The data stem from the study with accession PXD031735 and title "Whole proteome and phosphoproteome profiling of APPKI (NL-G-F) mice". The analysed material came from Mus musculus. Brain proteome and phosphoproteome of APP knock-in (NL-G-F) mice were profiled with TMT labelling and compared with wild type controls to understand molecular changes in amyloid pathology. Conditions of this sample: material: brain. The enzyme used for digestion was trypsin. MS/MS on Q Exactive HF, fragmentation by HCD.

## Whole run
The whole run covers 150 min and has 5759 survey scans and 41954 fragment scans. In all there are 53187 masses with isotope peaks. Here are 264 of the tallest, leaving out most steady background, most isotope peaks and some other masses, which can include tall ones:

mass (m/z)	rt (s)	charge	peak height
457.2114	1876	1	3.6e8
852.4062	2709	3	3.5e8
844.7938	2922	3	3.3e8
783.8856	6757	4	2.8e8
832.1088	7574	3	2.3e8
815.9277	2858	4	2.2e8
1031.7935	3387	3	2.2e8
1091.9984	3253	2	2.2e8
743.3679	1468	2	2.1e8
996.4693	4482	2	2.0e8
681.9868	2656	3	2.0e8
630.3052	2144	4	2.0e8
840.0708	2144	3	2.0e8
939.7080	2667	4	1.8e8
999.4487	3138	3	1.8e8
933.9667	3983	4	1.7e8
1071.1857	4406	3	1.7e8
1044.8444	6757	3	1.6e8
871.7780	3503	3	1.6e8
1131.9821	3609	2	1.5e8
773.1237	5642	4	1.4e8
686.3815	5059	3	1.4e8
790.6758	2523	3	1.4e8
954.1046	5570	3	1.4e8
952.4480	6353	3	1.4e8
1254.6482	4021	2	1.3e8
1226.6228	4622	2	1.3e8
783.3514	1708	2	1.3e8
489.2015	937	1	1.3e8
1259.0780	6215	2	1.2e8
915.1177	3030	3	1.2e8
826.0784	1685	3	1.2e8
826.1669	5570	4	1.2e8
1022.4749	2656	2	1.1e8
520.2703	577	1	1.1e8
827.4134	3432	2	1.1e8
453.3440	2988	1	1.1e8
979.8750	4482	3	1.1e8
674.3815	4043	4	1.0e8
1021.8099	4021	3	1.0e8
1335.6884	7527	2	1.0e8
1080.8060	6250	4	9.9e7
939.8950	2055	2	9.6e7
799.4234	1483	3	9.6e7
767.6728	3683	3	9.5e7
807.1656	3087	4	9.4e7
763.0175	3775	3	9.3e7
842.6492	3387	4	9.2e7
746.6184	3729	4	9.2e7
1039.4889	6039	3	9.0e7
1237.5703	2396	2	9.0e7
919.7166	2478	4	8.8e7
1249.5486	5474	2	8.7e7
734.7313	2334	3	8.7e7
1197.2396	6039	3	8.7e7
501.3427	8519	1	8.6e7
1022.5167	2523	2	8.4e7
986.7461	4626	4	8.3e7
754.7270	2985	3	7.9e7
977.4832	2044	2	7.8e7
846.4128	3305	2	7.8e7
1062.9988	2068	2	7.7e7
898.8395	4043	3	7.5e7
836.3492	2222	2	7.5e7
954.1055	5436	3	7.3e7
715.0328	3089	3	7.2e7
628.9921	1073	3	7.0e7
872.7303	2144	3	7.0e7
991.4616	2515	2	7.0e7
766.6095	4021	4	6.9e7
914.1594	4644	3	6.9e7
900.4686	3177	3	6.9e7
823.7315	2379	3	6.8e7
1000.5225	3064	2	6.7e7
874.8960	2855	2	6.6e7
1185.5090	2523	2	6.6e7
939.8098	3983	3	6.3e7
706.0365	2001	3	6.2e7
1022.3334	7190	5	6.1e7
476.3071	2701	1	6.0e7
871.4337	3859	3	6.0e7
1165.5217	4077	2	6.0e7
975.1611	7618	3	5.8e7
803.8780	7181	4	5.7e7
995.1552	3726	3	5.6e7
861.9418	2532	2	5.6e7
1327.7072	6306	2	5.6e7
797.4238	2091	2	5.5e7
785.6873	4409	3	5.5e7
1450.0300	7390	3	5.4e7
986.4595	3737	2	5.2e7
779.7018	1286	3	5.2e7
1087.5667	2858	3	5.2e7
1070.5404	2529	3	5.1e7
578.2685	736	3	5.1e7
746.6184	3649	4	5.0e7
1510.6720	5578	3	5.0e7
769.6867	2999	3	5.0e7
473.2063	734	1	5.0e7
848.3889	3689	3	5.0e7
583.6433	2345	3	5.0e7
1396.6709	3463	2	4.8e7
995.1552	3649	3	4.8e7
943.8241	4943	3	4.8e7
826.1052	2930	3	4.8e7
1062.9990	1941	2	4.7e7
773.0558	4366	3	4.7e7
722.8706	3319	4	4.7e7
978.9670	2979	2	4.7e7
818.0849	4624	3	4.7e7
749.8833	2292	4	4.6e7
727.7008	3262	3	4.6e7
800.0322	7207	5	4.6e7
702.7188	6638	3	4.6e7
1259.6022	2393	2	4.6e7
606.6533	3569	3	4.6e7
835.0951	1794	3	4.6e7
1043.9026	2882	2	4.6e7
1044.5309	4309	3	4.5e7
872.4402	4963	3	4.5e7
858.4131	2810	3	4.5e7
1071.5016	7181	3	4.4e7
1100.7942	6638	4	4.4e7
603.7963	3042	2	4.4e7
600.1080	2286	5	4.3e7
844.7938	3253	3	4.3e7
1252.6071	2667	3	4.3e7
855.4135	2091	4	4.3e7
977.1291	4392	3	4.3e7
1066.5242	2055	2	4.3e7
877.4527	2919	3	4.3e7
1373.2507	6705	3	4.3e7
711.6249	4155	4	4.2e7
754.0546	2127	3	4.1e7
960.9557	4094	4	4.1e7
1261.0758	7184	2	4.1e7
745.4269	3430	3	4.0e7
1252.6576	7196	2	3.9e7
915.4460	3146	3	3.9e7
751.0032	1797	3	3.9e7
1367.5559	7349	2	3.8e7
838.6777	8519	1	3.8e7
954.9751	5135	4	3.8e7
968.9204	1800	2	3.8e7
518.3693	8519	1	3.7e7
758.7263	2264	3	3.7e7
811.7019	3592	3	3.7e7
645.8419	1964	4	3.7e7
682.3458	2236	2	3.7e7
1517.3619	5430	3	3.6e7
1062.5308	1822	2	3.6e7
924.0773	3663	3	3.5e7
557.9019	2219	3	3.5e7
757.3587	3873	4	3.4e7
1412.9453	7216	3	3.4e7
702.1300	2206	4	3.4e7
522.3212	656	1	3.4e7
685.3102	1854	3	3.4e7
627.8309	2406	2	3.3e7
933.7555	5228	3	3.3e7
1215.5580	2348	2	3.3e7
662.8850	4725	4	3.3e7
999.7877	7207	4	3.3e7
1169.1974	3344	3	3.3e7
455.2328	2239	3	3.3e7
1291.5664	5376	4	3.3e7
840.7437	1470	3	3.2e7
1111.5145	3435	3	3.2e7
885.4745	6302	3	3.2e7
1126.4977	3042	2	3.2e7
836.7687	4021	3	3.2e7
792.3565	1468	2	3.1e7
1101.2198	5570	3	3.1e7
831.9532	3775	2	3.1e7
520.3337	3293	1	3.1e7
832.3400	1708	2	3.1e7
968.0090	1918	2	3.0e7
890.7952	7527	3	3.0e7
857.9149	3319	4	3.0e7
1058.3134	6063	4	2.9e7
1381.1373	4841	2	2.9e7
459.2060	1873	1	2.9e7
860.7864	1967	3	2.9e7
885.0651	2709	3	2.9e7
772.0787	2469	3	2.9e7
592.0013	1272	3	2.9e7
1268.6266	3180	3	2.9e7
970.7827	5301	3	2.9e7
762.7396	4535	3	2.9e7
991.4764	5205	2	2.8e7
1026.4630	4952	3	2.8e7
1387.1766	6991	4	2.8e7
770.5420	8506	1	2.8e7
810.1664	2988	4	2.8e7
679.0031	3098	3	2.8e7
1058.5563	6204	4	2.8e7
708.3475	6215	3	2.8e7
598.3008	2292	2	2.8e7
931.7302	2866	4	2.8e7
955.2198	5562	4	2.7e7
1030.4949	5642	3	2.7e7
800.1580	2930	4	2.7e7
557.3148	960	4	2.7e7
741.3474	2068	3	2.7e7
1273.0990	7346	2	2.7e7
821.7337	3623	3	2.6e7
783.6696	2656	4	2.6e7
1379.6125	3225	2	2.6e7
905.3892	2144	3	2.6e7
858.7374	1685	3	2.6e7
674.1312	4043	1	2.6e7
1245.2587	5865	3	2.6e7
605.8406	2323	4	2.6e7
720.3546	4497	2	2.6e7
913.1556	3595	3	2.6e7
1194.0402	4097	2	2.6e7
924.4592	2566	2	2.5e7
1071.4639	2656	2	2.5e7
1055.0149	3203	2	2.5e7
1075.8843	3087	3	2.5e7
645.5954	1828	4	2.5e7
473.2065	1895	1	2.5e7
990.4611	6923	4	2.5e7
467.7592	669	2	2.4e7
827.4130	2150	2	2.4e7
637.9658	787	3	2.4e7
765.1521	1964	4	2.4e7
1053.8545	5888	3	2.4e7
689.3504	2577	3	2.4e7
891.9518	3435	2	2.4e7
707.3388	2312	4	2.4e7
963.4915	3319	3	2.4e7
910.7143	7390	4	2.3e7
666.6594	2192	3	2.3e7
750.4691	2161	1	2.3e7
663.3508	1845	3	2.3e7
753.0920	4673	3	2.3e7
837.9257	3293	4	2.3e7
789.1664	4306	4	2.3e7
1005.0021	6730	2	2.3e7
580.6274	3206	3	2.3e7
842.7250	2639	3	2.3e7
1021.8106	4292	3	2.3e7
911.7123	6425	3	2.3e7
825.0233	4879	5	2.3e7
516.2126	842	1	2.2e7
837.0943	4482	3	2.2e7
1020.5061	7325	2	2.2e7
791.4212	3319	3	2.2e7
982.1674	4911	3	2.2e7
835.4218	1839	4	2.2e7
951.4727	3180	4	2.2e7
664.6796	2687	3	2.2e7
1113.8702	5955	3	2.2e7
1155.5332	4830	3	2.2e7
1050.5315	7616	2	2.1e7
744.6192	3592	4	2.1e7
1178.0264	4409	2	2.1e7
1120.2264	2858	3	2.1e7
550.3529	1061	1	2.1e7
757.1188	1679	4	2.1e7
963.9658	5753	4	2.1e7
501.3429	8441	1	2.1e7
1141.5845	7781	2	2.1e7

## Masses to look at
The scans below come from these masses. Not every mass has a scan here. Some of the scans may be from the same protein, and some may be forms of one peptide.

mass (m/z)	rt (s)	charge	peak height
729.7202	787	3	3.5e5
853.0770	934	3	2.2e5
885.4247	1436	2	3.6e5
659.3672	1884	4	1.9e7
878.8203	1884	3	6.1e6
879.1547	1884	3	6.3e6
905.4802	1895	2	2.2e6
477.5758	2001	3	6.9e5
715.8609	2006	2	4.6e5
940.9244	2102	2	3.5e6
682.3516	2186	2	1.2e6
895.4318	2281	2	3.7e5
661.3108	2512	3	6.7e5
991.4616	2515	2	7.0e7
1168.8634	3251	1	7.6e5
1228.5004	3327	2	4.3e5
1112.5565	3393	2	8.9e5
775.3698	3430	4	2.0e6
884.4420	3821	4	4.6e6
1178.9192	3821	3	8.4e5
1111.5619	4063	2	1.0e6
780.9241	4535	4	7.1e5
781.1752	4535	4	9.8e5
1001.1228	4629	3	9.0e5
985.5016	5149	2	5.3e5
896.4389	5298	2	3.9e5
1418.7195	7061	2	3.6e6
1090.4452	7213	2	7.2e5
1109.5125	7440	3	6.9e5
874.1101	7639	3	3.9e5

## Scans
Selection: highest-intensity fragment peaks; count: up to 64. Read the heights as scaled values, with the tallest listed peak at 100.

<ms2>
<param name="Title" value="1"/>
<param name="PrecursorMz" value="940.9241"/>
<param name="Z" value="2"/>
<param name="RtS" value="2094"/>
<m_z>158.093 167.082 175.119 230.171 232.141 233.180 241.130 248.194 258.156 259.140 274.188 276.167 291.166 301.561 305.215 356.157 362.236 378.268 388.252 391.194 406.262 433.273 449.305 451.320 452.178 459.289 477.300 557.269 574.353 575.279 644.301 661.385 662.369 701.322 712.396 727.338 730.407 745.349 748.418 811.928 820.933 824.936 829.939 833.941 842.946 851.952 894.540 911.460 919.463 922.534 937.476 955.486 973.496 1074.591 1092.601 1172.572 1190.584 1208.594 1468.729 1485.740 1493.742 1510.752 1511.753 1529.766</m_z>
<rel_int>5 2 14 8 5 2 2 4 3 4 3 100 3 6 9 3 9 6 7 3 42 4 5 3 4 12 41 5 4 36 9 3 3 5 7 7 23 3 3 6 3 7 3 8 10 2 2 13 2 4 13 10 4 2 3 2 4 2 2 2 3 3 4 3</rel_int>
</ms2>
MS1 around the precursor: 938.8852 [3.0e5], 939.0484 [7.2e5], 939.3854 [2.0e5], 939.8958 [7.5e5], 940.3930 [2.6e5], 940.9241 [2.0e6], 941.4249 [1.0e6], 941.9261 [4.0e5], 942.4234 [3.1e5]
Possible peptides:
#1 (+304.21)-TAPSS(+79.97)PLTS(+79.97)PSDTR: secure
From: Testis-expressed protein 2 (Tex2, Q6ZPJ0)
Assignments:
ion	m/z
y1	175.119
y2	276.167
y3	391.194
y5	575.279
b1	406.262
b2	477.300
b3	574.353
b4	661.385
y1-NH3	158.093
y2-H2O	258.156
y2-NH3	259.140
y5-H2O	557.269
y6-H3PO4	644.301
y7-H3PO4	745.349
y9-H3PO4	955.486
b2-H2O	459.289
b5-H3PO4	730.407
b9-H3PO4	1208.594
a1	378.268
a2	449.305
tag ion	305.215

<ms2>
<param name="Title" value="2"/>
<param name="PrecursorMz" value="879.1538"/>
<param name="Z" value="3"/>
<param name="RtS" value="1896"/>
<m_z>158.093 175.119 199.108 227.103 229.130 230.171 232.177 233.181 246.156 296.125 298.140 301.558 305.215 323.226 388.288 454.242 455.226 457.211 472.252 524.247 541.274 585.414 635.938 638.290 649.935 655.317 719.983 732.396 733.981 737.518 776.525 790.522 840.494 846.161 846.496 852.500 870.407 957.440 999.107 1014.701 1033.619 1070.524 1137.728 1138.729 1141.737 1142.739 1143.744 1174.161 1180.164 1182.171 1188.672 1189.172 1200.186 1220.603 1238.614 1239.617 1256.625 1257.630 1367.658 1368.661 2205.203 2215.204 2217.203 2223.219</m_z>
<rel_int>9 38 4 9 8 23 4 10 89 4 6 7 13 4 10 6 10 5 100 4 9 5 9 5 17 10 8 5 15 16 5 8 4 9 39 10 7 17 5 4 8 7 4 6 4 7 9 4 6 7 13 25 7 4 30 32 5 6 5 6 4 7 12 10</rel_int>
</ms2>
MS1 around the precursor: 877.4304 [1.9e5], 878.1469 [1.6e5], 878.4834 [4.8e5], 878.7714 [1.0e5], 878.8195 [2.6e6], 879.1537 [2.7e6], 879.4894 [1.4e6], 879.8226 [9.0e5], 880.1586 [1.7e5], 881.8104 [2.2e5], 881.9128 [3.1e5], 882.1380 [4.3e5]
Possible peptides:
#1 (+304.21)-K(+304.21)K(+304.21)EPAISSQNS(+79.97)PEAR via the M+1 peak: secure
From: Transcription elongation factor A protein 1 (Tcea1, P10711)
Assignments:
ion	m/z
y1	175.119
y2	246.156
y4	472.252
b1	737.518
b2 2+	585.414
b3 2+	649.935
b5 2+	733.981
b6 2+	790.522
y1-NH3	158.093
y2-NH3	229.130
y4-H2O	454.242
y4-NH3	455.226
y5-H3PO4	541.274
y6-H3PO4	655.317
y8-H3PO4	870.407
y9-H3PO4	957.440
y10-H3PO4	1070.524
y12-H3PO4	1238.614
y13-H3PO4	1367.658
precursor-H3PO4 3+	846.161
int. EP-CO	199.108
int. EP	227.103
int. EPA	298.140
tag ion	305.215
precursor-H3PO4 3+ 13C	846.496
y12-H3PO4 13C	1239.617
y13-H3PO4 13C	1368.661

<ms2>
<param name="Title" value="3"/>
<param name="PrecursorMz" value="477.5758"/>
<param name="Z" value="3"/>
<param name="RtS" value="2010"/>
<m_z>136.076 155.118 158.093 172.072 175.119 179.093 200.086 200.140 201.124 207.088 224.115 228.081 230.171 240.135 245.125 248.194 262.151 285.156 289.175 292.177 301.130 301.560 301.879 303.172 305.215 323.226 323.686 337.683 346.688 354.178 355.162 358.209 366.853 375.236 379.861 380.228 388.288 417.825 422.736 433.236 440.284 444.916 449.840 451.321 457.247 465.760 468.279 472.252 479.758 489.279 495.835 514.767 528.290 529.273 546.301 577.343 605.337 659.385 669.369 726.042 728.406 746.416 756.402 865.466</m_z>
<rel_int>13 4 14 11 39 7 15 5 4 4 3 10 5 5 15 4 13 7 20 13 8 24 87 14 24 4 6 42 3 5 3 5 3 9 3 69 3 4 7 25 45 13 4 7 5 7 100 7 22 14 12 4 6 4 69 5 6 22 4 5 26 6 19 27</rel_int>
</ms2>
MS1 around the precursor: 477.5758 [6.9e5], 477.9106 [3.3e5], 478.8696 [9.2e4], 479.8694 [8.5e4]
Possible peptides:
#1 (+304.21)-YHS(+79.97)LGNISR: secure
From: Dystrophia myotonica WD repeat-containing protein (Dmwd, Q08274)
Assignments:
ion	m/z
y1	175.119
y2	262.151
y3	375.236
y4	489.279
y5	546.301
y6	659.385
b1	468.279
b2	605.337
b2 2+	303.172
y1-NH3	158.093
y2-NH3	245.125
y3-NH3	358.209
y4-NH3	472.252
y5-H2O	528.290
y5-NH3	529.273
y7-H3PO4	728.406
y8-H3PO4	865.466
y8-H3PO4 2+	433.236
b3-H3PO4 2+	337.683
b5-H3PO4 2+	422.736
b6-H3PO4 2+	479.758
a1	440.284
a2	577.343
precursor-H3PO4 3+	444.916
int. GN	172.072
int. IS	201.124
int. LGN	285.156
Y immonium	136.076
tag ion	305.215

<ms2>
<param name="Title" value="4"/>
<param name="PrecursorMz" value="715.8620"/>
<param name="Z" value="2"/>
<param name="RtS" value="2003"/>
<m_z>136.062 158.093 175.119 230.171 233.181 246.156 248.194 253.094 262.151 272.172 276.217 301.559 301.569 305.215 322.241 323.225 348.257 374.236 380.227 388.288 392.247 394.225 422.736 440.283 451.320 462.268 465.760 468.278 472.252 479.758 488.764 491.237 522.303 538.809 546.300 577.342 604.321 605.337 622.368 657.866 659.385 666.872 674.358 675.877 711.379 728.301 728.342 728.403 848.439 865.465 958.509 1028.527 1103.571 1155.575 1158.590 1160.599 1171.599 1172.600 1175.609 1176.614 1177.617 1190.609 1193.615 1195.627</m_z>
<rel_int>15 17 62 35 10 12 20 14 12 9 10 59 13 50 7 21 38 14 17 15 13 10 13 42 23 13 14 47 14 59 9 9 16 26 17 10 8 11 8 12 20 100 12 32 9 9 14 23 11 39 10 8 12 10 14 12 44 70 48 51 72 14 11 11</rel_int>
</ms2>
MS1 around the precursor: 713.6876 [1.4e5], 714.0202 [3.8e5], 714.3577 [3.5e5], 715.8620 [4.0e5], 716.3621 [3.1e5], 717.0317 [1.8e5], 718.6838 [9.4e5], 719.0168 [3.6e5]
Same neutral mass as scan 3, at another charge and at about the same time. Shared peaks include that scan's b1, b2, y1, y2, y5 and y6.
Possible peptides:
#1 (+304.21)-YHS(+79.97)LGNISR: secure
From: Dystrophia myotonica WD repeat-containing protein (Dmwd, Q08274)
Assignments:
ion	m/z
y1	175.119
y2	262.151
y5	546.300
y6	659.385
b1	468.278
b2	605.337
y1-NH3	158.093
y4-NH3	472.252
y7-H3PO4	728.403
y8-H3PO4	865.465
b3-H3PO4	674.358
b4-H3PO4 2+	394.225
b5-H3PO4 2+	422.736
b6-H3PO4	958.509
b6-H3PO4 2+	479.758
a1	440.283
a2	577.342
precursor-H3PO4 2+	666.872
tag ion	305.215

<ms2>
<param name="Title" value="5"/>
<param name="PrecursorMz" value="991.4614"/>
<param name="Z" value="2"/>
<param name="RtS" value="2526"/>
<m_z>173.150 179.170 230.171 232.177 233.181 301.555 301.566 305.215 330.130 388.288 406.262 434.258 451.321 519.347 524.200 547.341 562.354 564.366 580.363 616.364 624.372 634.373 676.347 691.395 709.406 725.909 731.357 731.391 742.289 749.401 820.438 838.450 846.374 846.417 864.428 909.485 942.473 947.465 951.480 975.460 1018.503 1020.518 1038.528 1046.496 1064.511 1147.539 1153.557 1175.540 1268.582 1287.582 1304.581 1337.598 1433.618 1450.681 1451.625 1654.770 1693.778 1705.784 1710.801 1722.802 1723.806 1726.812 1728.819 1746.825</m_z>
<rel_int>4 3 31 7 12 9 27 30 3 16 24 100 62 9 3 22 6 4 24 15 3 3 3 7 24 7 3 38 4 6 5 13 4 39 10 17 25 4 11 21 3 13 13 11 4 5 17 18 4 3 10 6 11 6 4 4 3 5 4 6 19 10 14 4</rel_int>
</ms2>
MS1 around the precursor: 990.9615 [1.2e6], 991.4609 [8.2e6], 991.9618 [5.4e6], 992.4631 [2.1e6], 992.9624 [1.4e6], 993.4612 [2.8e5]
Possible peptides:
#1 (+304.21)-EIS(+79.97)DDEAEEEK(+304.21): secure
From: Heat shock protein HSP 90-beta (Hsp90ab1, P11499)
Assignments:
ion	m/z
y1	451.321
y2	580.363
y3	709.406
y4	838.450
y5	909.485
y6	1038.528
y7	1153.557
y8	1268.582
b1	434.258
b2	547.341
y2-H2O	562.354
y3-H2O	691.395
y4-H2O	820.438
y6-H2O	1020.518
y9-H3PO4	1337.598
y10-H3PO4	1450.681
b3-H3PO4	616.364
b4-H3PO4	731.391
b5-H3PO4	846.417
b6-H3PO4	975.460
b7-H3PO4	1046.496
b8-H3PO4	1175.540
b9-H3PO4	1304.581
b10-H3PO4	1433.618
a1	406.262
a2	519.347
precursor-H3PO4 2+	942.473
int. EAE	330.130
tag ion	305.215

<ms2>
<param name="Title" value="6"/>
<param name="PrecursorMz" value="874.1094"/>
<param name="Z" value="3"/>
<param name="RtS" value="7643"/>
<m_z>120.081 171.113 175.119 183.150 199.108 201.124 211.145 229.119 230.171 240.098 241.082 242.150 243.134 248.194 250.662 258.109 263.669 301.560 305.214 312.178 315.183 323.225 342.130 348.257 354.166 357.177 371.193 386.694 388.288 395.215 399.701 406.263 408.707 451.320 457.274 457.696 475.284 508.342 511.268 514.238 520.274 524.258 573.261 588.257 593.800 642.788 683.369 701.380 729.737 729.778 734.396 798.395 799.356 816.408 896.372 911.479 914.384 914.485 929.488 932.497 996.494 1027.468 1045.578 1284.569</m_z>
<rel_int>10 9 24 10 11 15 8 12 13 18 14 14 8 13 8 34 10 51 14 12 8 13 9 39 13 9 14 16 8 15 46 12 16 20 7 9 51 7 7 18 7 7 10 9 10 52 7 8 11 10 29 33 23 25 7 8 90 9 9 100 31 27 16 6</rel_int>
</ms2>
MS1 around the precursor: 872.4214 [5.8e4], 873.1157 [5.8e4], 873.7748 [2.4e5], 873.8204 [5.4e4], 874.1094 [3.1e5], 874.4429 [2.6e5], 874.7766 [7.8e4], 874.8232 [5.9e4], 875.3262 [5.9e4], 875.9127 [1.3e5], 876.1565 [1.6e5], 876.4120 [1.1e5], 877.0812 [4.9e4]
Possible peptides:
#1 (+304.21)-TS(+79.97)PEDLQELLLPTPLEM(+15.99)HR via the M+1 peak: secure
From: Glutamate receptor interacting protein 2 (Grip2, G3XA20)
Assignments:
ion	m/z
y1	175.119
y2	312.178
y4	588.257
y6	798.395
y6 2+	399.701
y8	996.494
b1	406.263
b2	573.261
b4	799.356
b5	914.384
b6	1027.468
b8	1284.569
y3-CH4SO	395.215
y4-CH4SO	524.258
y6-CH4SO	734.396
y8-CH4SO	932.497
y9-CH4SO	1045.578
b2-H3PO4	475.284
b4-H3PO4	701.380
b5-H3PO4	816.408
b5-H2O	896.372
b6-H3PO4	929.488
int. PED	342.130
int. DLQ	357.177
int. LQE	371.193
tag ion	305.214

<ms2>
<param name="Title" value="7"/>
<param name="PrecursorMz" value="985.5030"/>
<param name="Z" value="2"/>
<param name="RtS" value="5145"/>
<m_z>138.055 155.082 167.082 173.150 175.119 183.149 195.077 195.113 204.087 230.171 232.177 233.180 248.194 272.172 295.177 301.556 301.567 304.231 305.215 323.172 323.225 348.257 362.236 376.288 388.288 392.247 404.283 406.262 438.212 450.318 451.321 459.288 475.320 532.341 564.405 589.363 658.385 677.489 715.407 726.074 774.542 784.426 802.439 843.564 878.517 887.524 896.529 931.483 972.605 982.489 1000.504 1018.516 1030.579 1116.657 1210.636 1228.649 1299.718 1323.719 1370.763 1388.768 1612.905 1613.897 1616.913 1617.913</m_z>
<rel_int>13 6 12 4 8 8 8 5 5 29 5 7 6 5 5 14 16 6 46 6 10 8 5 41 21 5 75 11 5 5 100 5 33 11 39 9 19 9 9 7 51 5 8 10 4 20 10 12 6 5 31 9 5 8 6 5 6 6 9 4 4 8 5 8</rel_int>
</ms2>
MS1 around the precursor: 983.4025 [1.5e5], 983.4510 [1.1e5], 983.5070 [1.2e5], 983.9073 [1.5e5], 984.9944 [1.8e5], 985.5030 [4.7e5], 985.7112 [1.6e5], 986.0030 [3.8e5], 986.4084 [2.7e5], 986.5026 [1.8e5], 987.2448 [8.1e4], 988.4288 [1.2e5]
Possible peptides:
#1 (+304.21)-VAGGS(+79.97)GSES(+79.97)PLLK(+304.21): probable
From: Phosphatidylserine synthase 2 (Ptdss2, Q9Z1X2)
Assignments:
ion	m/z
y1	451.321
y2	564.405
y3	677.489
y4	774.542
b1	404.283
b2	475.320
b3	532.341
b4	589.363
y5-H3PO4	843.564
y6-H3PO4	972.605
y8-H3PO4	1116.657
b5-H3PO4	658.385
b6-H3PO4	715.407
b7-H3PO4	802.439
b8-H3PO4	931.483
a1	376.288
tag ion	305.215

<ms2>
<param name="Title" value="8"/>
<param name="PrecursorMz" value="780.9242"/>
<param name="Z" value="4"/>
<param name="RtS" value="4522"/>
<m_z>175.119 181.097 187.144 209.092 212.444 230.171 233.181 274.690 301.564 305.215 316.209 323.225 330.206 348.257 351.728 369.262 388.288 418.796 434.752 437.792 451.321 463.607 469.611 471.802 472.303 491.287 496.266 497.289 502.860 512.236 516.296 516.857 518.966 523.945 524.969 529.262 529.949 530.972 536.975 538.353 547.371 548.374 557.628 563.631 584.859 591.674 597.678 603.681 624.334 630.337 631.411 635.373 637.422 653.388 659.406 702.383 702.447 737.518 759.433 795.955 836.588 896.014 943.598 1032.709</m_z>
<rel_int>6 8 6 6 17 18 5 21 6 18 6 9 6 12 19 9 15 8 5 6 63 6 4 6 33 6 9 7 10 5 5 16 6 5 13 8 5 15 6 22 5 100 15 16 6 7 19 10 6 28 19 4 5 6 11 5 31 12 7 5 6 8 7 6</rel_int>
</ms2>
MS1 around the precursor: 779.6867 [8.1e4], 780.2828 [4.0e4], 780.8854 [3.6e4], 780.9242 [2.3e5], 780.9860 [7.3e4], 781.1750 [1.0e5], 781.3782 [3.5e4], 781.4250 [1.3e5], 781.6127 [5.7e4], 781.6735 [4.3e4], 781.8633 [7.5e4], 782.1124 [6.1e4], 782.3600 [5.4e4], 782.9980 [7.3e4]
Possible peptides:
#1 (+304.21)-K(+304.21)HS(+79.97)PQHTTTLSLSTLAT(+79.97)PK(+304.21): secure
From: Ephrin-B2 (Efnb2, P52800)
Assignments:
ion	m/z
y1	451.321
y2	548.374
y2 2+	274.690
b1	737.518
b1 2+	369.262
b2 2+	437.792
b6 2+	702.383
y3-H3PO4	631.411
y3-H3PO4 2+	316.209
y4-H3PO4	702.447
y4-H3PO4 2+	351.728
b3-H3PO4	943.598
b3-H3PO4 2+	472.303
b5-H3PO4 2+	584.859
b6-H3PO4 2+	653.388
tag ion	305.215

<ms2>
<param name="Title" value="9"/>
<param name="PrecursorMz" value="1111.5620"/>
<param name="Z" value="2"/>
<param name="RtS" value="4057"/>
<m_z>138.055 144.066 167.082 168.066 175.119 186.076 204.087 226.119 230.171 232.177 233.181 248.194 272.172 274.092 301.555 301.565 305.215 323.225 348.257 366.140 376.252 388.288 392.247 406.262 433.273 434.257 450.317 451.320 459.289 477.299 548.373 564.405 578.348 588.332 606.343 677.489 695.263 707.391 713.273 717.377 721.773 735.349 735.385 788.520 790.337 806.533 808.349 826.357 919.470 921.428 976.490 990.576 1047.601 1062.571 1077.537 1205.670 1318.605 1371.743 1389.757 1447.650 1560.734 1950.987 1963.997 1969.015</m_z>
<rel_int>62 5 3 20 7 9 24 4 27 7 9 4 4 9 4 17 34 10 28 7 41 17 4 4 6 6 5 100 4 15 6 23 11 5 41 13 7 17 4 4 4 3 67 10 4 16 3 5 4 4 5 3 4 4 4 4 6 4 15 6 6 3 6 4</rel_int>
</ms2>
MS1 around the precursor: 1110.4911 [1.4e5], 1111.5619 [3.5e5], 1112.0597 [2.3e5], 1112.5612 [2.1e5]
Possible peptides:
#1 (+304.21)-ATEEPSGTGS(+79.97)DELIK(+304.21): secure
From: Caveolae-associated protein 1 (Cavin1, O54724)
Assignments:
ion	m/z
y1	451.320
y2	564.405
y3	677.489
y4	806.533
b1	376.252
b2	477.299
b3	606.343
b4	735.385
b6	919.470
b7	976.490
b8	1077.537
y4-H2O	788.520
y6-H3PO4	990.576
y7-H3PO4	1047.601
y9-H3PO4	1205.670
y11-H3PO4	1389.757
b2-H2O	459.289
b3-H2O	588.332
b4-H2O	717.377
b11-H3PO4	1318.605
b12-H3PO4	1447.650
b13-H3PO4	1560.734
a1	348.257
a3	578.348
a4	707.391
precursor-H3PO4 2+	1062.571
tag ion	305.215

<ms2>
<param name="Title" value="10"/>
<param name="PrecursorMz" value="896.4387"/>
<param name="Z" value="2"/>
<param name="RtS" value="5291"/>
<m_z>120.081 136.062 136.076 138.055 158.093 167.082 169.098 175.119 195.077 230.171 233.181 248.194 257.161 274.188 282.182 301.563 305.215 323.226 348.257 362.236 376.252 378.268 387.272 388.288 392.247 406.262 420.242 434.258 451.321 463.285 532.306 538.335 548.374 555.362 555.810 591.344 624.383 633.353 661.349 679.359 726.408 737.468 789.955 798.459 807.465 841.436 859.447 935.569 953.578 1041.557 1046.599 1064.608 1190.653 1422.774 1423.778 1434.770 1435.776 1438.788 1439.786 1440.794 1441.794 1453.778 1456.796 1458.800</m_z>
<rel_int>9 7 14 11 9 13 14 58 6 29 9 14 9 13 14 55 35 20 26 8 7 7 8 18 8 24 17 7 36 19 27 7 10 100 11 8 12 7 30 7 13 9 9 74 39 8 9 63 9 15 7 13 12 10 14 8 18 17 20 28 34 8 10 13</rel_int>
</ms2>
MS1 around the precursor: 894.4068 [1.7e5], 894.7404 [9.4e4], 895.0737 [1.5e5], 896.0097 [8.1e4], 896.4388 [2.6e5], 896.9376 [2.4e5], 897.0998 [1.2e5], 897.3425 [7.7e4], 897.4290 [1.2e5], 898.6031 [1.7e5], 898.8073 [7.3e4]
Possible peptides:
#1 (+304.21)-TGS(+79.97)EPTLS(+79.97)PALVR: secure
From: Breast cancer anti-estrogen resistance protein 3 homolog (Bcar3, Q9QZK2)
Assignments:
ion	m/z
y1	175.119
y2	274.188
y3	387.272
y5	555.362
b1	406.262
b2	463.285
y1-NH3	158.093
y2-NH3	257.161
y5-NH3	538.335
y6-H3PO4	624.383
y7-H3PO4	737.468
y9-H3PO4	935.569
y10-H3PO4	1064.608
b3-H3PO4	532.306
b4-H3PO4	661.349
b6-H3PO4	859.447
a1	378.268
int. PAL	282.182
tag ion	305.215

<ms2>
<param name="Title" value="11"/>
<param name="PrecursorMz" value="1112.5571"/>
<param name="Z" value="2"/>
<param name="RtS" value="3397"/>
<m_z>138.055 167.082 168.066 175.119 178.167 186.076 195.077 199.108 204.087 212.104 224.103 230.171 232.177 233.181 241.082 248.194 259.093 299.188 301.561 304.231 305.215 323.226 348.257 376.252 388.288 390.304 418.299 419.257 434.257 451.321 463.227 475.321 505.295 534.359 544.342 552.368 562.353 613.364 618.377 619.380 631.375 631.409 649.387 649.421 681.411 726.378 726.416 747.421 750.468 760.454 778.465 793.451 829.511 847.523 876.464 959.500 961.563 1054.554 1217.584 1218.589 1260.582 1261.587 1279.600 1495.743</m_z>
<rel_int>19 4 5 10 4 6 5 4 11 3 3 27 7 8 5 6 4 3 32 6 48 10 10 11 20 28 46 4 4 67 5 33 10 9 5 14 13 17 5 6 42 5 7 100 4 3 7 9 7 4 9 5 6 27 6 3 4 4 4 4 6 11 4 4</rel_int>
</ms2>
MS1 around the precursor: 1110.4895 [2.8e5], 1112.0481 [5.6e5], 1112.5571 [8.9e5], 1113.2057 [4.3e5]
Possible peptides:
#1 (+304.21)-LGSSPT(+79.97)SSC(+57.02)NPTPTK(+304.21) via the M+2 peak: outside chance
#2 (+304.21)-LGSSPTS(+79.97)SC(+57.02)NPTPTK(+304.21) via the M+2 peak: outside chance
#3 (+304.21)-LGSSPTSS(+79.97)C(+57.02)NPTPTK(+304.21) via the M+2 peak: outside chance
#4 (+304.21)-LGSS(+79.97)PTSSC(+57.02)NPTPTK(+304.21) via the M+2 peak: outside chance
From: Cytospin-B (Specc1, Q5SXY1)
Assignments, assuming the first:
ion	m/z
y1	451.321
y2	552.368
y3	649.421
y4	750.468
y5	847.523
y6	961.563
b1	418.299
b2	475.321
b3	562.353
b4	649.387
y3-H2O	631.409
y5-H2O	829.511
b3-H2O	544.342
b4-H2O	631.375
a1	390.304
a3	534.359
int. PT	199.108
int. NP	212.104
tag ion	305.215

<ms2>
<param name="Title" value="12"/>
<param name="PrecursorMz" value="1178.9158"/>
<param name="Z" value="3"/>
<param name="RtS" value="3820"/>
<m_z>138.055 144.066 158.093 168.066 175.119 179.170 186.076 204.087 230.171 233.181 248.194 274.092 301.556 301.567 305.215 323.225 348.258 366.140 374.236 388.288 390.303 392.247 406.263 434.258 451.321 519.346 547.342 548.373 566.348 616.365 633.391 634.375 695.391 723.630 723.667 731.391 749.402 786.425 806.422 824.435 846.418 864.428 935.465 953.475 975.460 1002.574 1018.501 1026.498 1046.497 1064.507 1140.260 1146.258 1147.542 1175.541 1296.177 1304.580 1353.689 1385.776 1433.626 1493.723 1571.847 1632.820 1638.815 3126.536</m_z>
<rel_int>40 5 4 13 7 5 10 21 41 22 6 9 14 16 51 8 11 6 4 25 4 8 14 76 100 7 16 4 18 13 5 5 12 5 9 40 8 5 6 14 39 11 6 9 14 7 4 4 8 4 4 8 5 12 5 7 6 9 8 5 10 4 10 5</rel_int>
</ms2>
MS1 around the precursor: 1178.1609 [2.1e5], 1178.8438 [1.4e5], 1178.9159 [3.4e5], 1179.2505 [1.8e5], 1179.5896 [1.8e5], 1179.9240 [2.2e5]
Relative to scan 5, the neutral mass is about 1552.82 Da heavier. The peaks in common include scan 5's b1, b2 and y1.
Possible peptides:
#1 (+304.21)-EIS(+79.97)DDEAEEEK(+304.21)GEK(+304.21)EEEDK(+304.21): secure
From: Heat shock protein HSP 90-beta (Hsp90ab1, P11499)
Assignments:
ion	m/z
y1	451.321
y2	566.348
y3	695.391
y4	824.435
y5	953.475
y6	1385.776
y8	1571.847
y8 2+	786.425
y9 2+	1002.574
y14 2+	1296.177
y15 2+	1353.689
b1	434.258
b2	547.342
y4-H2O	806.422
y5-H2O	935.465
y7-NH3 2+	749.402
b3-H3PO4	616.365
b4-H3PO4	731.391
b5-H3PO4	846.418
b6-H3PO4	975.460
b7-H3PO4	1046.497
b8-H3PO4	1175.541
b9-H3PO4	1304.580
b10-H3PO4	1433.626
b13-H3PO4 2+	1026.498
b18-H3PO4 2+	1493.723
a1	406.263
a2	519.346
precursor-H3PO4 3+	1146.258
tag ion	305.215

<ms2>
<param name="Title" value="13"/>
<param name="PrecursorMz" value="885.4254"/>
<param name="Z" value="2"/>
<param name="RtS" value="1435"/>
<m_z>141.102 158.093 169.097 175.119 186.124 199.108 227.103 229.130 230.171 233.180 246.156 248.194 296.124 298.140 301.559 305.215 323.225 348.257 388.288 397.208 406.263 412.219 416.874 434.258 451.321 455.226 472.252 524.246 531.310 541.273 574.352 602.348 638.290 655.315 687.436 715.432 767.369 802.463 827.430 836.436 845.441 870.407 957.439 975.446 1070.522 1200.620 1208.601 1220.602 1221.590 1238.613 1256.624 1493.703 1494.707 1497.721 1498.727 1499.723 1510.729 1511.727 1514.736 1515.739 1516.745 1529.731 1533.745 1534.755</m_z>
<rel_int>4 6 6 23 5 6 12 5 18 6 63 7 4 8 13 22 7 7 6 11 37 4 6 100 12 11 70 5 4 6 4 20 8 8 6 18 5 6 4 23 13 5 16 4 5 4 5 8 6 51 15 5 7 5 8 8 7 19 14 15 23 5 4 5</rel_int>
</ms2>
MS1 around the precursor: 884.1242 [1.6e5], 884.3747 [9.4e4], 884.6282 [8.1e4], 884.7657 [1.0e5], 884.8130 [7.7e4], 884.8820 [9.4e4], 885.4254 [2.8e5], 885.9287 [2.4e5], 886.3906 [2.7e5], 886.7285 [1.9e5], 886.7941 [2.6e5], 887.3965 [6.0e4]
Possible peptides:
#1 (+304.21)-EPAISSQNS(+79.97)PEAR: secure
From: Transcription elongation factor A protein 1 (Tcea1, P10711)
Assignments:
ion	m/z
y1	175.119
y2	246.156
y4	472.252
b1	434.258
b2	531.310
b3	602.348
b4	715.432
b5	802.463
y1-NH3	158.093
y2-NH3	229.130
y4-NH3	455.226
y5-H3PO4	541.273
y6-H3PO4	655.315
y8-H3PO4	870.407
y9-H3PO4	957.439
y10-H3PO4	1070.522
y12-H3PO4	1238.613
b9-H3PO4	1200.620
a1	406.263
a3	574.352
a4	687.436
precursor-H3PO4 2+	836.436
int. PA-CO	141.102
int. PA	169.097
int. PE-CO	199.108
int. PE	227.103
int. PEA	298.140
tag ion	305.215

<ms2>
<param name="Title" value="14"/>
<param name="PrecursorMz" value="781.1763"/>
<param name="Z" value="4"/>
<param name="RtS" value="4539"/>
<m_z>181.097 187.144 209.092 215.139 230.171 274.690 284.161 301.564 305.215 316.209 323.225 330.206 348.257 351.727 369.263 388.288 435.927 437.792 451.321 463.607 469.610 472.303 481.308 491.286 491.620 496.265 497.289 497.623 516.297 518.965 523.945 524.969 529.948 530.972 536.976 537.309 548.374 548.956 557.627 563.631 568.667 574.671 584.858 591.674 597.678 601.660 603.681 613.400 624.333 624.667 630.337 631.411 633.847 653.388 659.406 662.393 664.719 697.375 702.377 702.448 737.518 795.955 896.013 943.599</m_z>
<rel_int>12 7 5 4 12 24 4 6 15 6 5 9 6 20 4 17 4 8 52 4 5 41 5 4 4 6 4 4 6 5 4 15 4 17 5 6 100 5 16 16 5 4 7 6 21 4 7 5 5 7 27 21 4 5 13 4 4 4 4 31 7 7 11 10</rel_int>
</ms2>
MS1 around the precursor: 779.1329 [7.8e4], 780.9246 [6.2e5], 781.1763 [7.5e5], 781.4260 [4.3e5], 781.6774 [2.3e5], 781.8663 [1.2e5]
Possible peptides:
#1 (+304.21)-K(+304.21)HS(+79.97)PQHTTTLSLSTLAT(+79.97)PK(+304.21) via the M+1 peak: uncertain
From: Ephrin-B2 (Efnb2, P52800), if the peptide is right
Assignments:
ion	m/z
y1	451.321
y2	548.374
y2 2+	274.690
b1	737.518
b1 2+	369.263
b2 2+	437.792
b5 2+	633.847
b6 2+	702.377
y3-H3PO4	631.411
y3-H3PO4 2+	316.209
y4-H3PO4	702.448
y4-H3PO4 2+	351.727
b3-H3PO4	943.599
b3-H3PO4 2+	472.303
b5-H3PO4 2+	584.858
b6-H3PO4 2+	653.388
int. TL-CO	187.144
int. TL	215.139
tag ion	305.215

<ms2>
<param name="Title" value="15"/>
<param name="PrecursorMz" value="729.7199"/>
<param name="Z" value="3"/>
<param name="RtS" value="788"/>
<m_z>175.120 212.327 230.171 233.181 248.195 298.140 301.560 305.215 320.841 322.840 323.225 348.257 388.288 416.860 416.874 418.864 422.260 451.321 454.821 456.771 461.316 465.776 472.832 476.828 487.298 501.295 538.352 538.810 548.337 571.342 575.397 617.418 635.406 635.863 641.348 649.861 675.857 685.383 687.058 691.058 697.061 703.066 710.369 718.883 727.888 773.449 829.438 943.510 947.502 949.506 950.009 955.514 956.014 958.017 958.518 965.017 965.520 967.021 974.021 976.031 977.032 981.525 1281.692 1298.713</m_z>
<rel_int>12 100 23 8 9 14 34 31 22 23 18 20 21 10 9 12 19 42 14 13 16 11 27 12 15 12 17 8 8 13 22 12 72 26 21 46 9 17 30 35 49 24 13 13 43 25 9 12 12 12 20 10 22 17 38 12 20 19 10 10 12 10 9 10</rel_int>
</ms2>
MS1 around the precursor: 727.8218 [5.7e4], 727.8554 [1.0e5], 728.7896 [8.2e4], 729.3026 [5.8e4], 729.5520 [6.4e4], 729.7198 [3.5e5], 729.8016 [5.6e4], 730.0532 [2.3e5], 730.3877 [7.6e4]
Possible peptides:
#1 (+304.21)-RRPESAPAESS(+79.97)PSK(+304.21): secure
From: Son of sevenless homolog 1 (Sos1, Q62245)
Assignments:
ion	m/z
y1	451.321
y2	538.352
y3	635.406
b1	461.316
b2	617.418
b4 2+	422.260
b5 2+	465.776
b6 2+	501.295
b9	1298.713
b9 2+	649.861
b5-H2O 2+	456.771
b9-NH3	1281.692
b9-NH3 2+	641.348
b11-H3PO4 2+	727.888
precursor-H3PO4 3+	697.061
int. PAE	298.140
tag ion	305.215

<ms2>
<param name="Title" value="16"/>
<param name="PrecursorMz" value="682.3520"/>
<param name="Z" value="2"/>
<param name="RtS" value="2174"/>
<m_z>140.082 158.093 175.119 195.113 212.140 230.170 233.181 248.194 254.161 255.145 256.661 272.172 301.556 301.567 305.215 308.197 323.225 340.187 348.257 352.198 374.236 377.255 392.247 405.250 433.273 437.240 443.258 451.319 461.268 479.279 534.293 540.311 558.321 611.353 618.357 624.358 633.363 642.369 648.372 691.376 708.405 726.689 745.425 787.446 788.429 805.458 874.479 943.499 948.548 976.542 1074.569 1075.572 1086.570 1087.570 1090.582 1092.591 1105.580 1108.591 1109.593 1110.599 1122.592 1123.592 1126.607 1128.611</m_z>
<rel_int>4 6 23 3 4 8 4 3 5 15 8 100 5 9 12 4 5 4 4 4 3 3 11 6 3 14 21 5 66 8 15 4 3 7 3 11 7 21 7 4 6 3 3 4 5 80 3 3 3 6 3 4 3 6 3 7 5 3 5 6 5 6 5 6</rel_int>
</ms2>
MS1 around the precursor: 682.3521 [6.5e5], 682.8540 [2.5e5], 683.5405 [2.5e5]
Possible peptides:
#1 (+304.21)-SS(+79.97)PPPLEPR: secure
From: Glutamate receptor interacting protein 2 (Grip2, G3XA20)
Assignments:
ion	m/z
y1	175.119
y2	272.172
y5	611.353
y6	708.405
y7	805.458
b1	392.247
y1-NH3	158.093
y2-H2O	254.161
y2-NH3	255.145
y6-NH3	691.376
y7-H2O	787.446
y7-NH3	788.429
y8-H3PO4	874.479
b2-H3PO4	461.268
b3-H3PO4	558.321
precursor-H3PO4 2+	633.363
int. PP	195.113
int. PPL	308.197
int. PLE	340.187
int. PPPL	405.250
int. PPLE	437.240
int. PPPLE	534.293
tag ion	305.215

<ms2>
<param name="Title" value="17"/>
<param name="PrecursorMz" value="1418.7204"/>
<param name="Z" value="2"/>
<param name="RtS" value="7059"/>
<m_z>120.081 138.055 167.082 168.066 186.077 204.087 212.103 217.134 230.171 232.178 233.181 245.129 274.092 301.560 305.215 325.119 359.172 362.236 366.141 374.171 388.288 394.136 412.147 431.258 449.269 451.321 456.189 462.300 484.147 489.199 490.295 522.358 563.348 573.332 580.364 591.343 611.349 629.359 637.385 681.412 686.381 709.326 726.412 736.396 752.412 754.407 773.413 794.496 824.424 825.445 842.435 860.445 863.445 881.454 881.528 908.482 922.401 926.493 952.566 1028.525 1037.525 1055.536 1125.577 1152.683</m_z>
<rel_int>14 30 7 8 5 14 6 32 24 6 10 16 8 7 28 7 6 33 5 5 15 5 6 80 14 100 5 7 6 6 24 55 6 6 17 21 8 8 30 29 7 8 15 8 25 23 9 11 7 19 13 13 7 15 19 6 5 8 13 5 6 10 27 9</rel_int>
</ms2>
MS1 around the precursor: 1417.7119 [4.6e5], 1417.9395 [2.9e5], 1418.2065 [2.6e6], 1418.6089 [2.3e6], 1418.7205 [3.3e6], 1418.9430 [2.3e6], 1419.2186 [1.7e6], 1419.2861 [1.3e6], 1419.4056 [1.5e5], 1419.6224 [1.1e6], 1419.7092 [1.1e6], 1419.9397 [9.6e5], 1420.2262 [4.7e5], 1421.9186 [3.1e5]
Possible peptides:
#1 (+304.21)-GS(+79.97)PTGSSPNNASELSLASLTEK(+304.21) via the M+1 peak: favoured
#2 (+304.21)-GSPTGSS(+79.97)PNNASELSLASLTEK(+304.21) via the M+1 peak: outside chance
#3 (+304.21)-GSPTGS(+79.97)SPNNASELSLASLTEK(+304.21) via the M+1 peak: outside chance
From: Cytospin-B (Specc1, Q5SXY1)
Assignments, assuming the first:
ion	m/z
y1	451.321
y2	580.364
y3	681.412
y4	794.496
y5	881.528
y6	952.566
y8	1152.683
b1	362.236
y13-NH3 2+	825.445
b2-H3PO4	431.258
b4-H3PO4	629.359
b4-H2O	709.326
b5-H3PO4	686.381
b6-H3PO4	773.413
b7-H3PO4	860.445
tag ion	305.215

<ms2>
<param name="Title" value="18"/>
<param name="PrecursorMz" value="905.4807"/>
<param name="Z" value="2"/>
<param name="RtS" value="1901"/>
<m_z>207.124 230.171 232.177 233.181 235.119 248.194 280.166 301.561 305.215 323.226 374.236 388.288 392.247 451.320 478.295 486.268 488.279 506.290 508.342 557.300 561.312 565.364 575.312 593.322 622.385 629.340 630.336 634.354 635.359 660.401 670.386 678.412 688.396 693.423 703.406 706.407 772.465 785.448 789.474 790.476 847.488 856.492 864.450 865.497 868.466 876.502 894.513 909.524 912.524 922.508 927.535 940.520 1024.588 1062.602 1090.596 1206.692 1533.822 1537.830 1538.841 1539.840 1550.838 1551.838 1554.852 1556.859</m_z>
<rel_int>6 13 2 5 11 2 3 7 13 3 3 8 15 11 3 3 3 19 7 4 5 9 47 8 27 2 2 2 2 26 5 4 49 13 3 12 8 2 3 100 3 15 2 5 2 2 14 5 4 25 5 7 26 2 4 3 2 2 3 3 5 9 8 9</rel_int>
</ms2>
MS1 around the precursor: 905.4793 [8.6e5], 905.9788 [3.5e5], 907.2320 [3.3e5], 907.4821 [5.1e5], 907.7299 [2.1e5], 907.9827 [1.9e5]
Possible peptides:
#1 (+304.21)-SNS(+79.97)LPHPAGGGK(+304.21): secure
From: Dystrophia myotonica WD repeat-containing protein (Dmwd, Q08274)
Assignments:
ion	m/z
y1	451.320
y2	508.342
y3	565.364
y4	622.385
y5	693.423
y6	790.476
y7	927.535
y8	1024.588
b1	392.247
b2	506.290
y10-H3PO4	1206.692
b2-H2O	488.279
b3-H3PO4	575.312
b4-H3PO4	688.396
b5-H3PO4	785.448
b6-H3PO4	922.508
b8-H3PO4	1090.596
a2	478.295
precursor-H3PO4 2+	856.492
int. PH-CO	207.124
int. PH	235.119
tag ion	305.215

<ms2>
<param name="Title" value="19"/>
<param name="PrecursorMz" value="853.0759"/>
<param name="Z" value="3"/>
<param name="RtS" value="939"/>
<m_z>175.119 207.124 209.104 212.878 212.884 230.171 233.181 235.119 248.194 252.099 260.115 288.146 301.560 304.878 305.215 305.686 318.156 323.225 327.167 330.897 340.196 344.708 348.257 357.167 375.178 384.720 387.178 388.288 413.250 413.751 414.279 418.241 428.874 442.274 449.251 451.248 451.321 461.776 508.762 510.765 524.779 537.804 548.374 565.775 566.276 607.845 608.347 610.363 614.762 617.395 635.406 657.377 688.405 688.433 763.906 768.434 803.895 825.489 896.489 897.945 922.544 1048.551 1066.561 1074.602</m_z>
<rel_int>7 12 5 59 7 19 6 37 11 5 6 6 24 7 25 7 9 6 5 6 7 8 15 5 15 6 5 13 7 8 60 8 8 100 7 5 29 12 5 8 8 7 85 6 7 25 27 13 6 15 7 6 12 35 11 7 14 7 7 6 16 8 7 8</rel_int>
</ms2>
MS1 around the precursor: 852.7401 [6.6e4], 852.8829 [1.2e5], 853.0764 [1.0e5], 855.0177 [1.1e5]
Possible peptides:
#1 (+304.21)-HPASAQSTPSST(+79.97)PHAS(+79.97)PK(+304.21) via the M+1 peak: outside chance
#2 (+304.21)-HPASAQST(+79.97)PSSTPHAS(+79.97)PK(+304.21) via the M+1 peak: outside chance
#3 (+304.21)-HPASAQS(+79.97)TPSSTPHAS(+79.97)PK(+304.21) via the M+1 peak: outside chance
#4 (+304.21)-HPASAQSTPS(+79.97)STPHAS(+79.97)PK(+304.21) via the M+1 peak: outside chance
From: Putative monooxygenase p33MONOX (P33monox, Q9DBN4), if the peptide is right
Assignments, assuming the first:
ion	m/z
y1	451.321
y2	548.374
y6 2+	510.765
b1	442.274
b3	610.363
b3 2+	305.686
b5	768.434
b5 2+	384.720
b6	896.489
y3-H3PO4	617.395
y4-H3PO4	688.433
y5-H3PO4	825.489
y5-H3PO4 2+	413.250
y6-H3PO4	922.544
y6-H3PO4 2+	461.776
b4-H2O 2+	340.196
b8-H2O	1066.561
a1	414.279
int. PH-CO	207.124
int. HA	209.104
int. PH	235.119
int. PASA	327.167
tag ion	305.215
y5-H3PO4 2+ 13C	413.751

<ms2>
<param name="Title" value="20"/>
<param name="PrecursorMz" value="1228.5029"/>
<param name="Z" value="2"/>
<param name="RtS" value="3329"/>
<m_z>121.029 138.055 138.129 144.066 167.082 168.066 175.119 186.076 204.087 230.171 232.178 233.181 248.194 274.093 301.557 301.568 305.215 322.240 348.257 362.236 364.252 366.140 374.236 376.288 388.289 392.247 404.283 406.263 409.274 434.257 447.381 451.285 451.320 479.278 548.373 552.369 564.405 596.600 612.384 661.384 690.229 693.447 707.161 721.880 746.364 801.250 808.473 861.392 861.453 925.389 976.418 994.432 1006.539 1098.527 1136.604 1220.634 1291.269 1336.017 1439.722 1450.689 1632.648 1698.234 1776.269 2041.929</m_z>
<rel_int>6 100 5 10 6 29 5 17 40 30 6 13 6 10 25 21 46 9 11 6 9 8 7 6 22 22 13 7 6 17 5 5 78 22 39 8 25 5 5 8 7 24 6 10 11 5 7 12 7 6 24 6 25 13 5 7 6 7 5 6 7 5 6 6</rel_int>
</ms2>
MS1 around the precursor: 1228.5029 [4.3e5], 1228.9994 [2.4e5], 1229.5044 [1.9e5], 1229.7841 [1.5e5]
Possible peptides:
#1 (+304.21)-SSM(+15.99)S(+79.97)DDDVDS(+79.97)EDELK(+304.21): probable
From: Nucleolar protein 8 (Nol8, Q3UHX0)
Assignments:
ion	m/z
y1	451.320
y2	564.405
y3	693.447
y4	808.473
b1	392.247
b2	479.278
y6-H3PO4	1006.539
y8-H3PO4	1220.634
y10-H3PO4	1450.689
b6-H3PO4	925.389
a1	364.252
a2	451.285
tag ion	305.215

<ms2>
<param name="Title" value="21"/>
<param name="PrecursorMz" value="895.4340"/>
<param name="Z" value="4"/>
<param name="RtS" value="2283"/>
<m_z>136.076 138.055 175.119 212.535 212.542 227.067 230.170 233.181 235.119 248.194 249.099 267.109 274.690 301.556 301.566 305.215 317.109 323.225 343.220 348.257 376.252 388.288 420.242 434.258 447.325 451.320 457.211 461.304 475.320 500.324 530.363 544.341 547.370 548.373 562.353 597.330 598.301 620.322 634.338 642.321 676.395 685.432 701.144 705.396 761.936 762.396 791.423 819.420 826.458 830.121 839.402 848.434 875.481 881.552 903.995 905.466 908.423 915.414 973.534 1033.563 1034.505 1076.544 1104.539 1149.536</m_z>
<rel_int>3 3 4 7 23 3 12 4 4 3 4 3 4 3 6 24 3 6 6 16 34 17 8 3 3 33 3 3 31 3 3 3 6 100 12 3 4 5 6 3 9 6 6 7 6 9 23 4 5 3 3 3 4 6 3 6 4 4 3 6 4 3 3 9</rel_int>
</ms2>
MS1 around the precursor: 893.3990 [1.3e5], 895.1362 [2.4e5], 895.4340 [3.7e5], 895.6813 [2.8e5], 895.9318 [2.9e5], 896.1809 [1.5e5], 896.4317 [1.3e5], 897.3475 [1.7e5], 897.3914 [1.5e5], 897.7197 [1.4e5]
Possible peptides:
#1 (+304.21)-AVSNDNEDTNGDGVHEITSRDS(+79.97)PVHPK(+304.21): favoured
#2 (+304.21)-AVSNDNEDTNGDGVHEITS(+79.97)RDSPVHPK(+304.21): outside chance
#3 (+304.21)-AVSNDNEDTNGDGVHEIT(+79.97)SRDSPVHPK(+304.21): outside chance
From: Jouberin (Ahi1, Q8K3E5)
Assignments, assuming the first:
ion	m/z
y1	451.320
y2	548.373
y2 2+	274.690
y3	685.432
y3 2+	343.220
y5	881.552
b1	376.252
b2	475.320
b3	562.353
b4	676.395
b5	791.423
b6	905.466
b7	1034.505
b8	1149.536
b15 2+	915.414
y2-H2O	530.363
y10-H3PO4 2+	705.396
y11-H3PO4 2+	761.936
y12-H3PO4 2+	826.458
b3-H2O	544.341
a1	348.257
a2	447.325
int. HP	235.119
int. HE-H2O	249.099
int. HE	267.109
int. SND	317.109
tag ion	305.215

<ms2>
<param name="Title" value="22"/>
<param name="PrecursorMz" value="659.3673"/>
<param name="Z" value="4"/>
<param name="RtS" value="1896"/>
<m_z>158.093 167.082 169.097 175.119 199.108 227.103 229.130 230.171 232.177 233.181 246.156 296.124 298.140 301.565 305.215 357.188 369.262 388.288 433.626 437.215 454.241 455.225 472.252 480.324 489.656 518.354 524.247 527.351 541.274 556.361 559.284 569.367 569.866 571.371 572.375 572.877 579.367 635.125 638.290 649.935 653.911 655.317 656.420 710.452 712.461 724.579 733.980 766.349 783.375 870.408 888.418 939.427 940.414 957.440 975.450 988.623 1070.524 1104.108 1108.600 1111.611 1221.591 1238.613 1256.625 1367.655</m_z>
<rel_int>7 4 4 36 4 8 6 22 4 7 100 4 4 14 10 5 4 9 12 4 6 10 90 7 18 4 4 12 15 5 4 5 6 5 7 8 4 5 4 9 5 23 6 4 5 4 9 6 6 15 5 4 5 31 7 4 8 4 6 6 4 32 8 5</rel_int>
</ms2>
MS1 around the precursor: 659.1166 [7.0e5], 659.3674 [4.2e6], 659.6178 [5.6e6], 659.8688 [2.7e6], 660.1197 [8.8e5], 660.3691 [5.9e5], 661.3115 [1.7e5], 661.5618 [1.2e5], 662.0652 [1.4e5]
Against scan 13, this peptide measures about 864.60 Da heavier. Recurring here: scan 13's y1, y2 and y4.
Possible peptides:
#1 (+304.21)-K(+304.21)K(+304.21)EPAISSQNS(+79.97)PEAR: secure
From: Transcription elongation factor A protein 1 (Tcea1, P10711)
Assignments:
ion	m/z
y1	175.119
y2	246.156
y4	472.252
b1 2+	369.262
b3 2+	649.935
b3 3+	433.626
b5 2+	733.980
b5 3+	489.656
b6 3+	527.351
b7 3+	556.361
y1-NH3	158.093
y2-NH3	229.130
y3-H2O	357.188
y4-H2O	454.241
y4-NH3	455.225
y5-H3PO4	541.274
y6-H3PO4	655.317
y7-H3PO4	783.375
y8-H3PO4	870.408
y9-H3PO4	957.440
y10-H3PO4	1070.524
y12-H3PO4	1238.613
y13-H3PO4	1367.655
int. PA	169.097
int. EP-CO	199.108
int. EP	227.103
int. EPA	298.140
tag ion	305.215

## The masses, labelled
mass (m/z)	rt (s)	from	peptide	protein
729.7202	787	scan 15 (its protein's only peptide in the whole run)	(+304.21)-RRPESAPAESS(+79.97)PSK(+304.21)	Sos1 (rests on one peptide)
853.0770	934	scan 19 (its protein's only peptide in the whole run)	(+304.21)-HPASAQSTPSST(+79.97)PHAS(+79.97)PK(+304.21) via the M+1 peak (only a guess)	P33monox, if the peptide is right (rests on one peptide)
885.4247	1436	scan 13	(+304.21)-EPAISSQNS(+79.97)PEAR	Tcea1
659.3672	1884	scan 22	(+304.21)-K(+304.21)K(+304.21)EPAISSQNS(+79.97)PEAR	Tcea1
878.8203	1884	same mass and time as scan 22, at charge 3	(+304.21)-K(+304.21)K(+304.21)EPAISSQNS(+79.97)PEAR	Tcea1
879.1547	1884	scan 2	(+304.21)-K(+304.21)K(+304.21)EPAISSQNS(+79.97)PEAR via the M+1 peak	Tcea1
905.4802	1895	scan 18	(+304.21)-SNS(+79.97)LPHPAGGGK(+304.21)	Dmwd
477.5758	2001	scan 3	(+304.21)-YHS(+79.97)LGNISR	Dmwd
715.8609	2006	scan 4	(+304.21)-YHS(+79.97)LGNISR	Dmwd
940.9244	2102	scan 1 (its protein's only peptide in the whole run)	(+304.21)-TAPSS(+79.97)PLTS(+79.97)PSDTR	Tex2 (rests on one peptide)
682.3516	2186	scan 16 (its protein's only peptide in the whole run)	(+304.21)-SS(+79.97)PPPLEPR	Grip2 (rests on one peptide)
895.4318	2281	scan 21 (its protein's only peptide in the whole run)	(+304.21)-AVSNDNEDTNGDGVHEITSRDS(+79.97)PVHPK(+304.21) (site uncertain)	Ahi1 (rests on one peptide)
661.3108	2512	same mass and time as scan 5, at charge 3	(+304.21)-EIS(+79.97)DDEAEEEK(+304.21)	Hsp90ab1
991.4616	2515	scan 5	(+304.21)-EIS(+79.97)DDEAEEEK(+304.21)	Hsp90ab1
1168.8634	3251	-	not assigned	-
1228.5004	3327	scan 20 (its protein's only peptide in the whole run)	(+304.21)-SSM(+15.99)S(+79.97)DDDVDS(+79.97)EDELK(+304.21)	Nol8 (rests on one peptide)
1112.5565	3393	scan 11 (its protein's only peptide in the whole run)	(+304.21)-LGSSPT(+79.97)SSC(+57.02)NPTPTK(+304.21) via the M+2 peak (site uncertain)	Specc1 (rests on one peptide)
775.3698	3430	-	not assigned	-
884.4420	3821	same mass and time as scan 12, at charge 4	(+304.21)-EIS(+79.97)DDEAEEEK(+304.21)GEK(+304.21)EEEDK(+304.21)	Hsp90ab1
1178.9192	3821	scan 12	(+304.21)-EIS(+79.97)DDEAEEEK(+304.21)GEK(+304.21)EEEDK(+304.21)	Hsp90ab1
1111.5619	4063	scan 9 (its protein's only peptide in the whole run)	(+304.21)-ATEEPSGTGS(+79.97)DELIK(+304.21)	Cavin1 (rests on one peptide)
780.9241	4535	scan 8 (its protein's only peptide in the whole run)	(+304.21)-K(+304.21)HS(+79.97)PQHTTTLSLSTLAT(+79.97)PK(+304.21)	Efnb2 (rests on one peptide)
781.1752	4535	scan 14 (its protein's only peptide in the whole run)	(+304.21)-K(+304.21)HS(+79.97)PQHTTTLSLSTLAT(+79.97)PK(+304.21) via the M+1 peak (only a guess)	Efnb2, if the peptide is right (rests on one peptide)
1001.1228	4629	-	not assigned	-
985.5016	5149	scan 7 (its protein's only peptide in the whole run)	(+304.21)-VAGGS(+79.97)GSES(+79.97)PLLK(+304.21)	Ptdss2 (rests on one peptide)
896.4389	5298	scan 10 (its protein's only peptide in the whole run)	(+304.21)-TGS(+79.97)EPTLS(+79.97)PALVR	Bcar3 (rests on one peptide)
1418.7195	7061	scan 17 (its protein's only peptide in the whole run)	(+304.21)-GS(+79.97)PTGSSPNNASELSLASLTEK(+304.21) via the M+1 peak (site uncertain)	Specc1 (rests on one peptide)
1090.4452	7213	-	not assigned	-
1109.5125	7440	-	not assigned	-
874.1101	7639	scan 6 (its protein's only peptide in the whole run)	(+304.21)-TS(+79.97)PEDLQELLLPTPLEM(+15.99)HR via the M+1 peak	Grip2 (rests on one peptide)

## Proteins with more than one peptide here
- Scans 2, 13 and 22: 2 peptides of Transcription elongation factor A protein 1 (Tcea1, P10711). These scans cover residues 90-104 of its 301 residues.
- Scans 3, 4 and 18: 2 peptides of Dystrophia myotonica WD repeat-containing protein (Dmwd, Q08274). These scans cover residues 485-496 and 535-543 of its 665 residues.
- Scans 5 and 12: 2 peptides of Heat shock protein HSP 90-beta (Hsp90ab1, P11499). These scans cover residues 224-242 of its 724 residues.
- Scans 6 and 16: 2 peptides of Glutamate receptor interacting protein 2 (Grip2, G3XA20). These scans cover residues 825-833 and 923-941 of its 1042 residues.
- Scans 11 and 17: 2 peptides of Cytospin-B (Specc1, Q5SXY1). These scans cover residues 130-144 and 354-375 of its 1067 residues.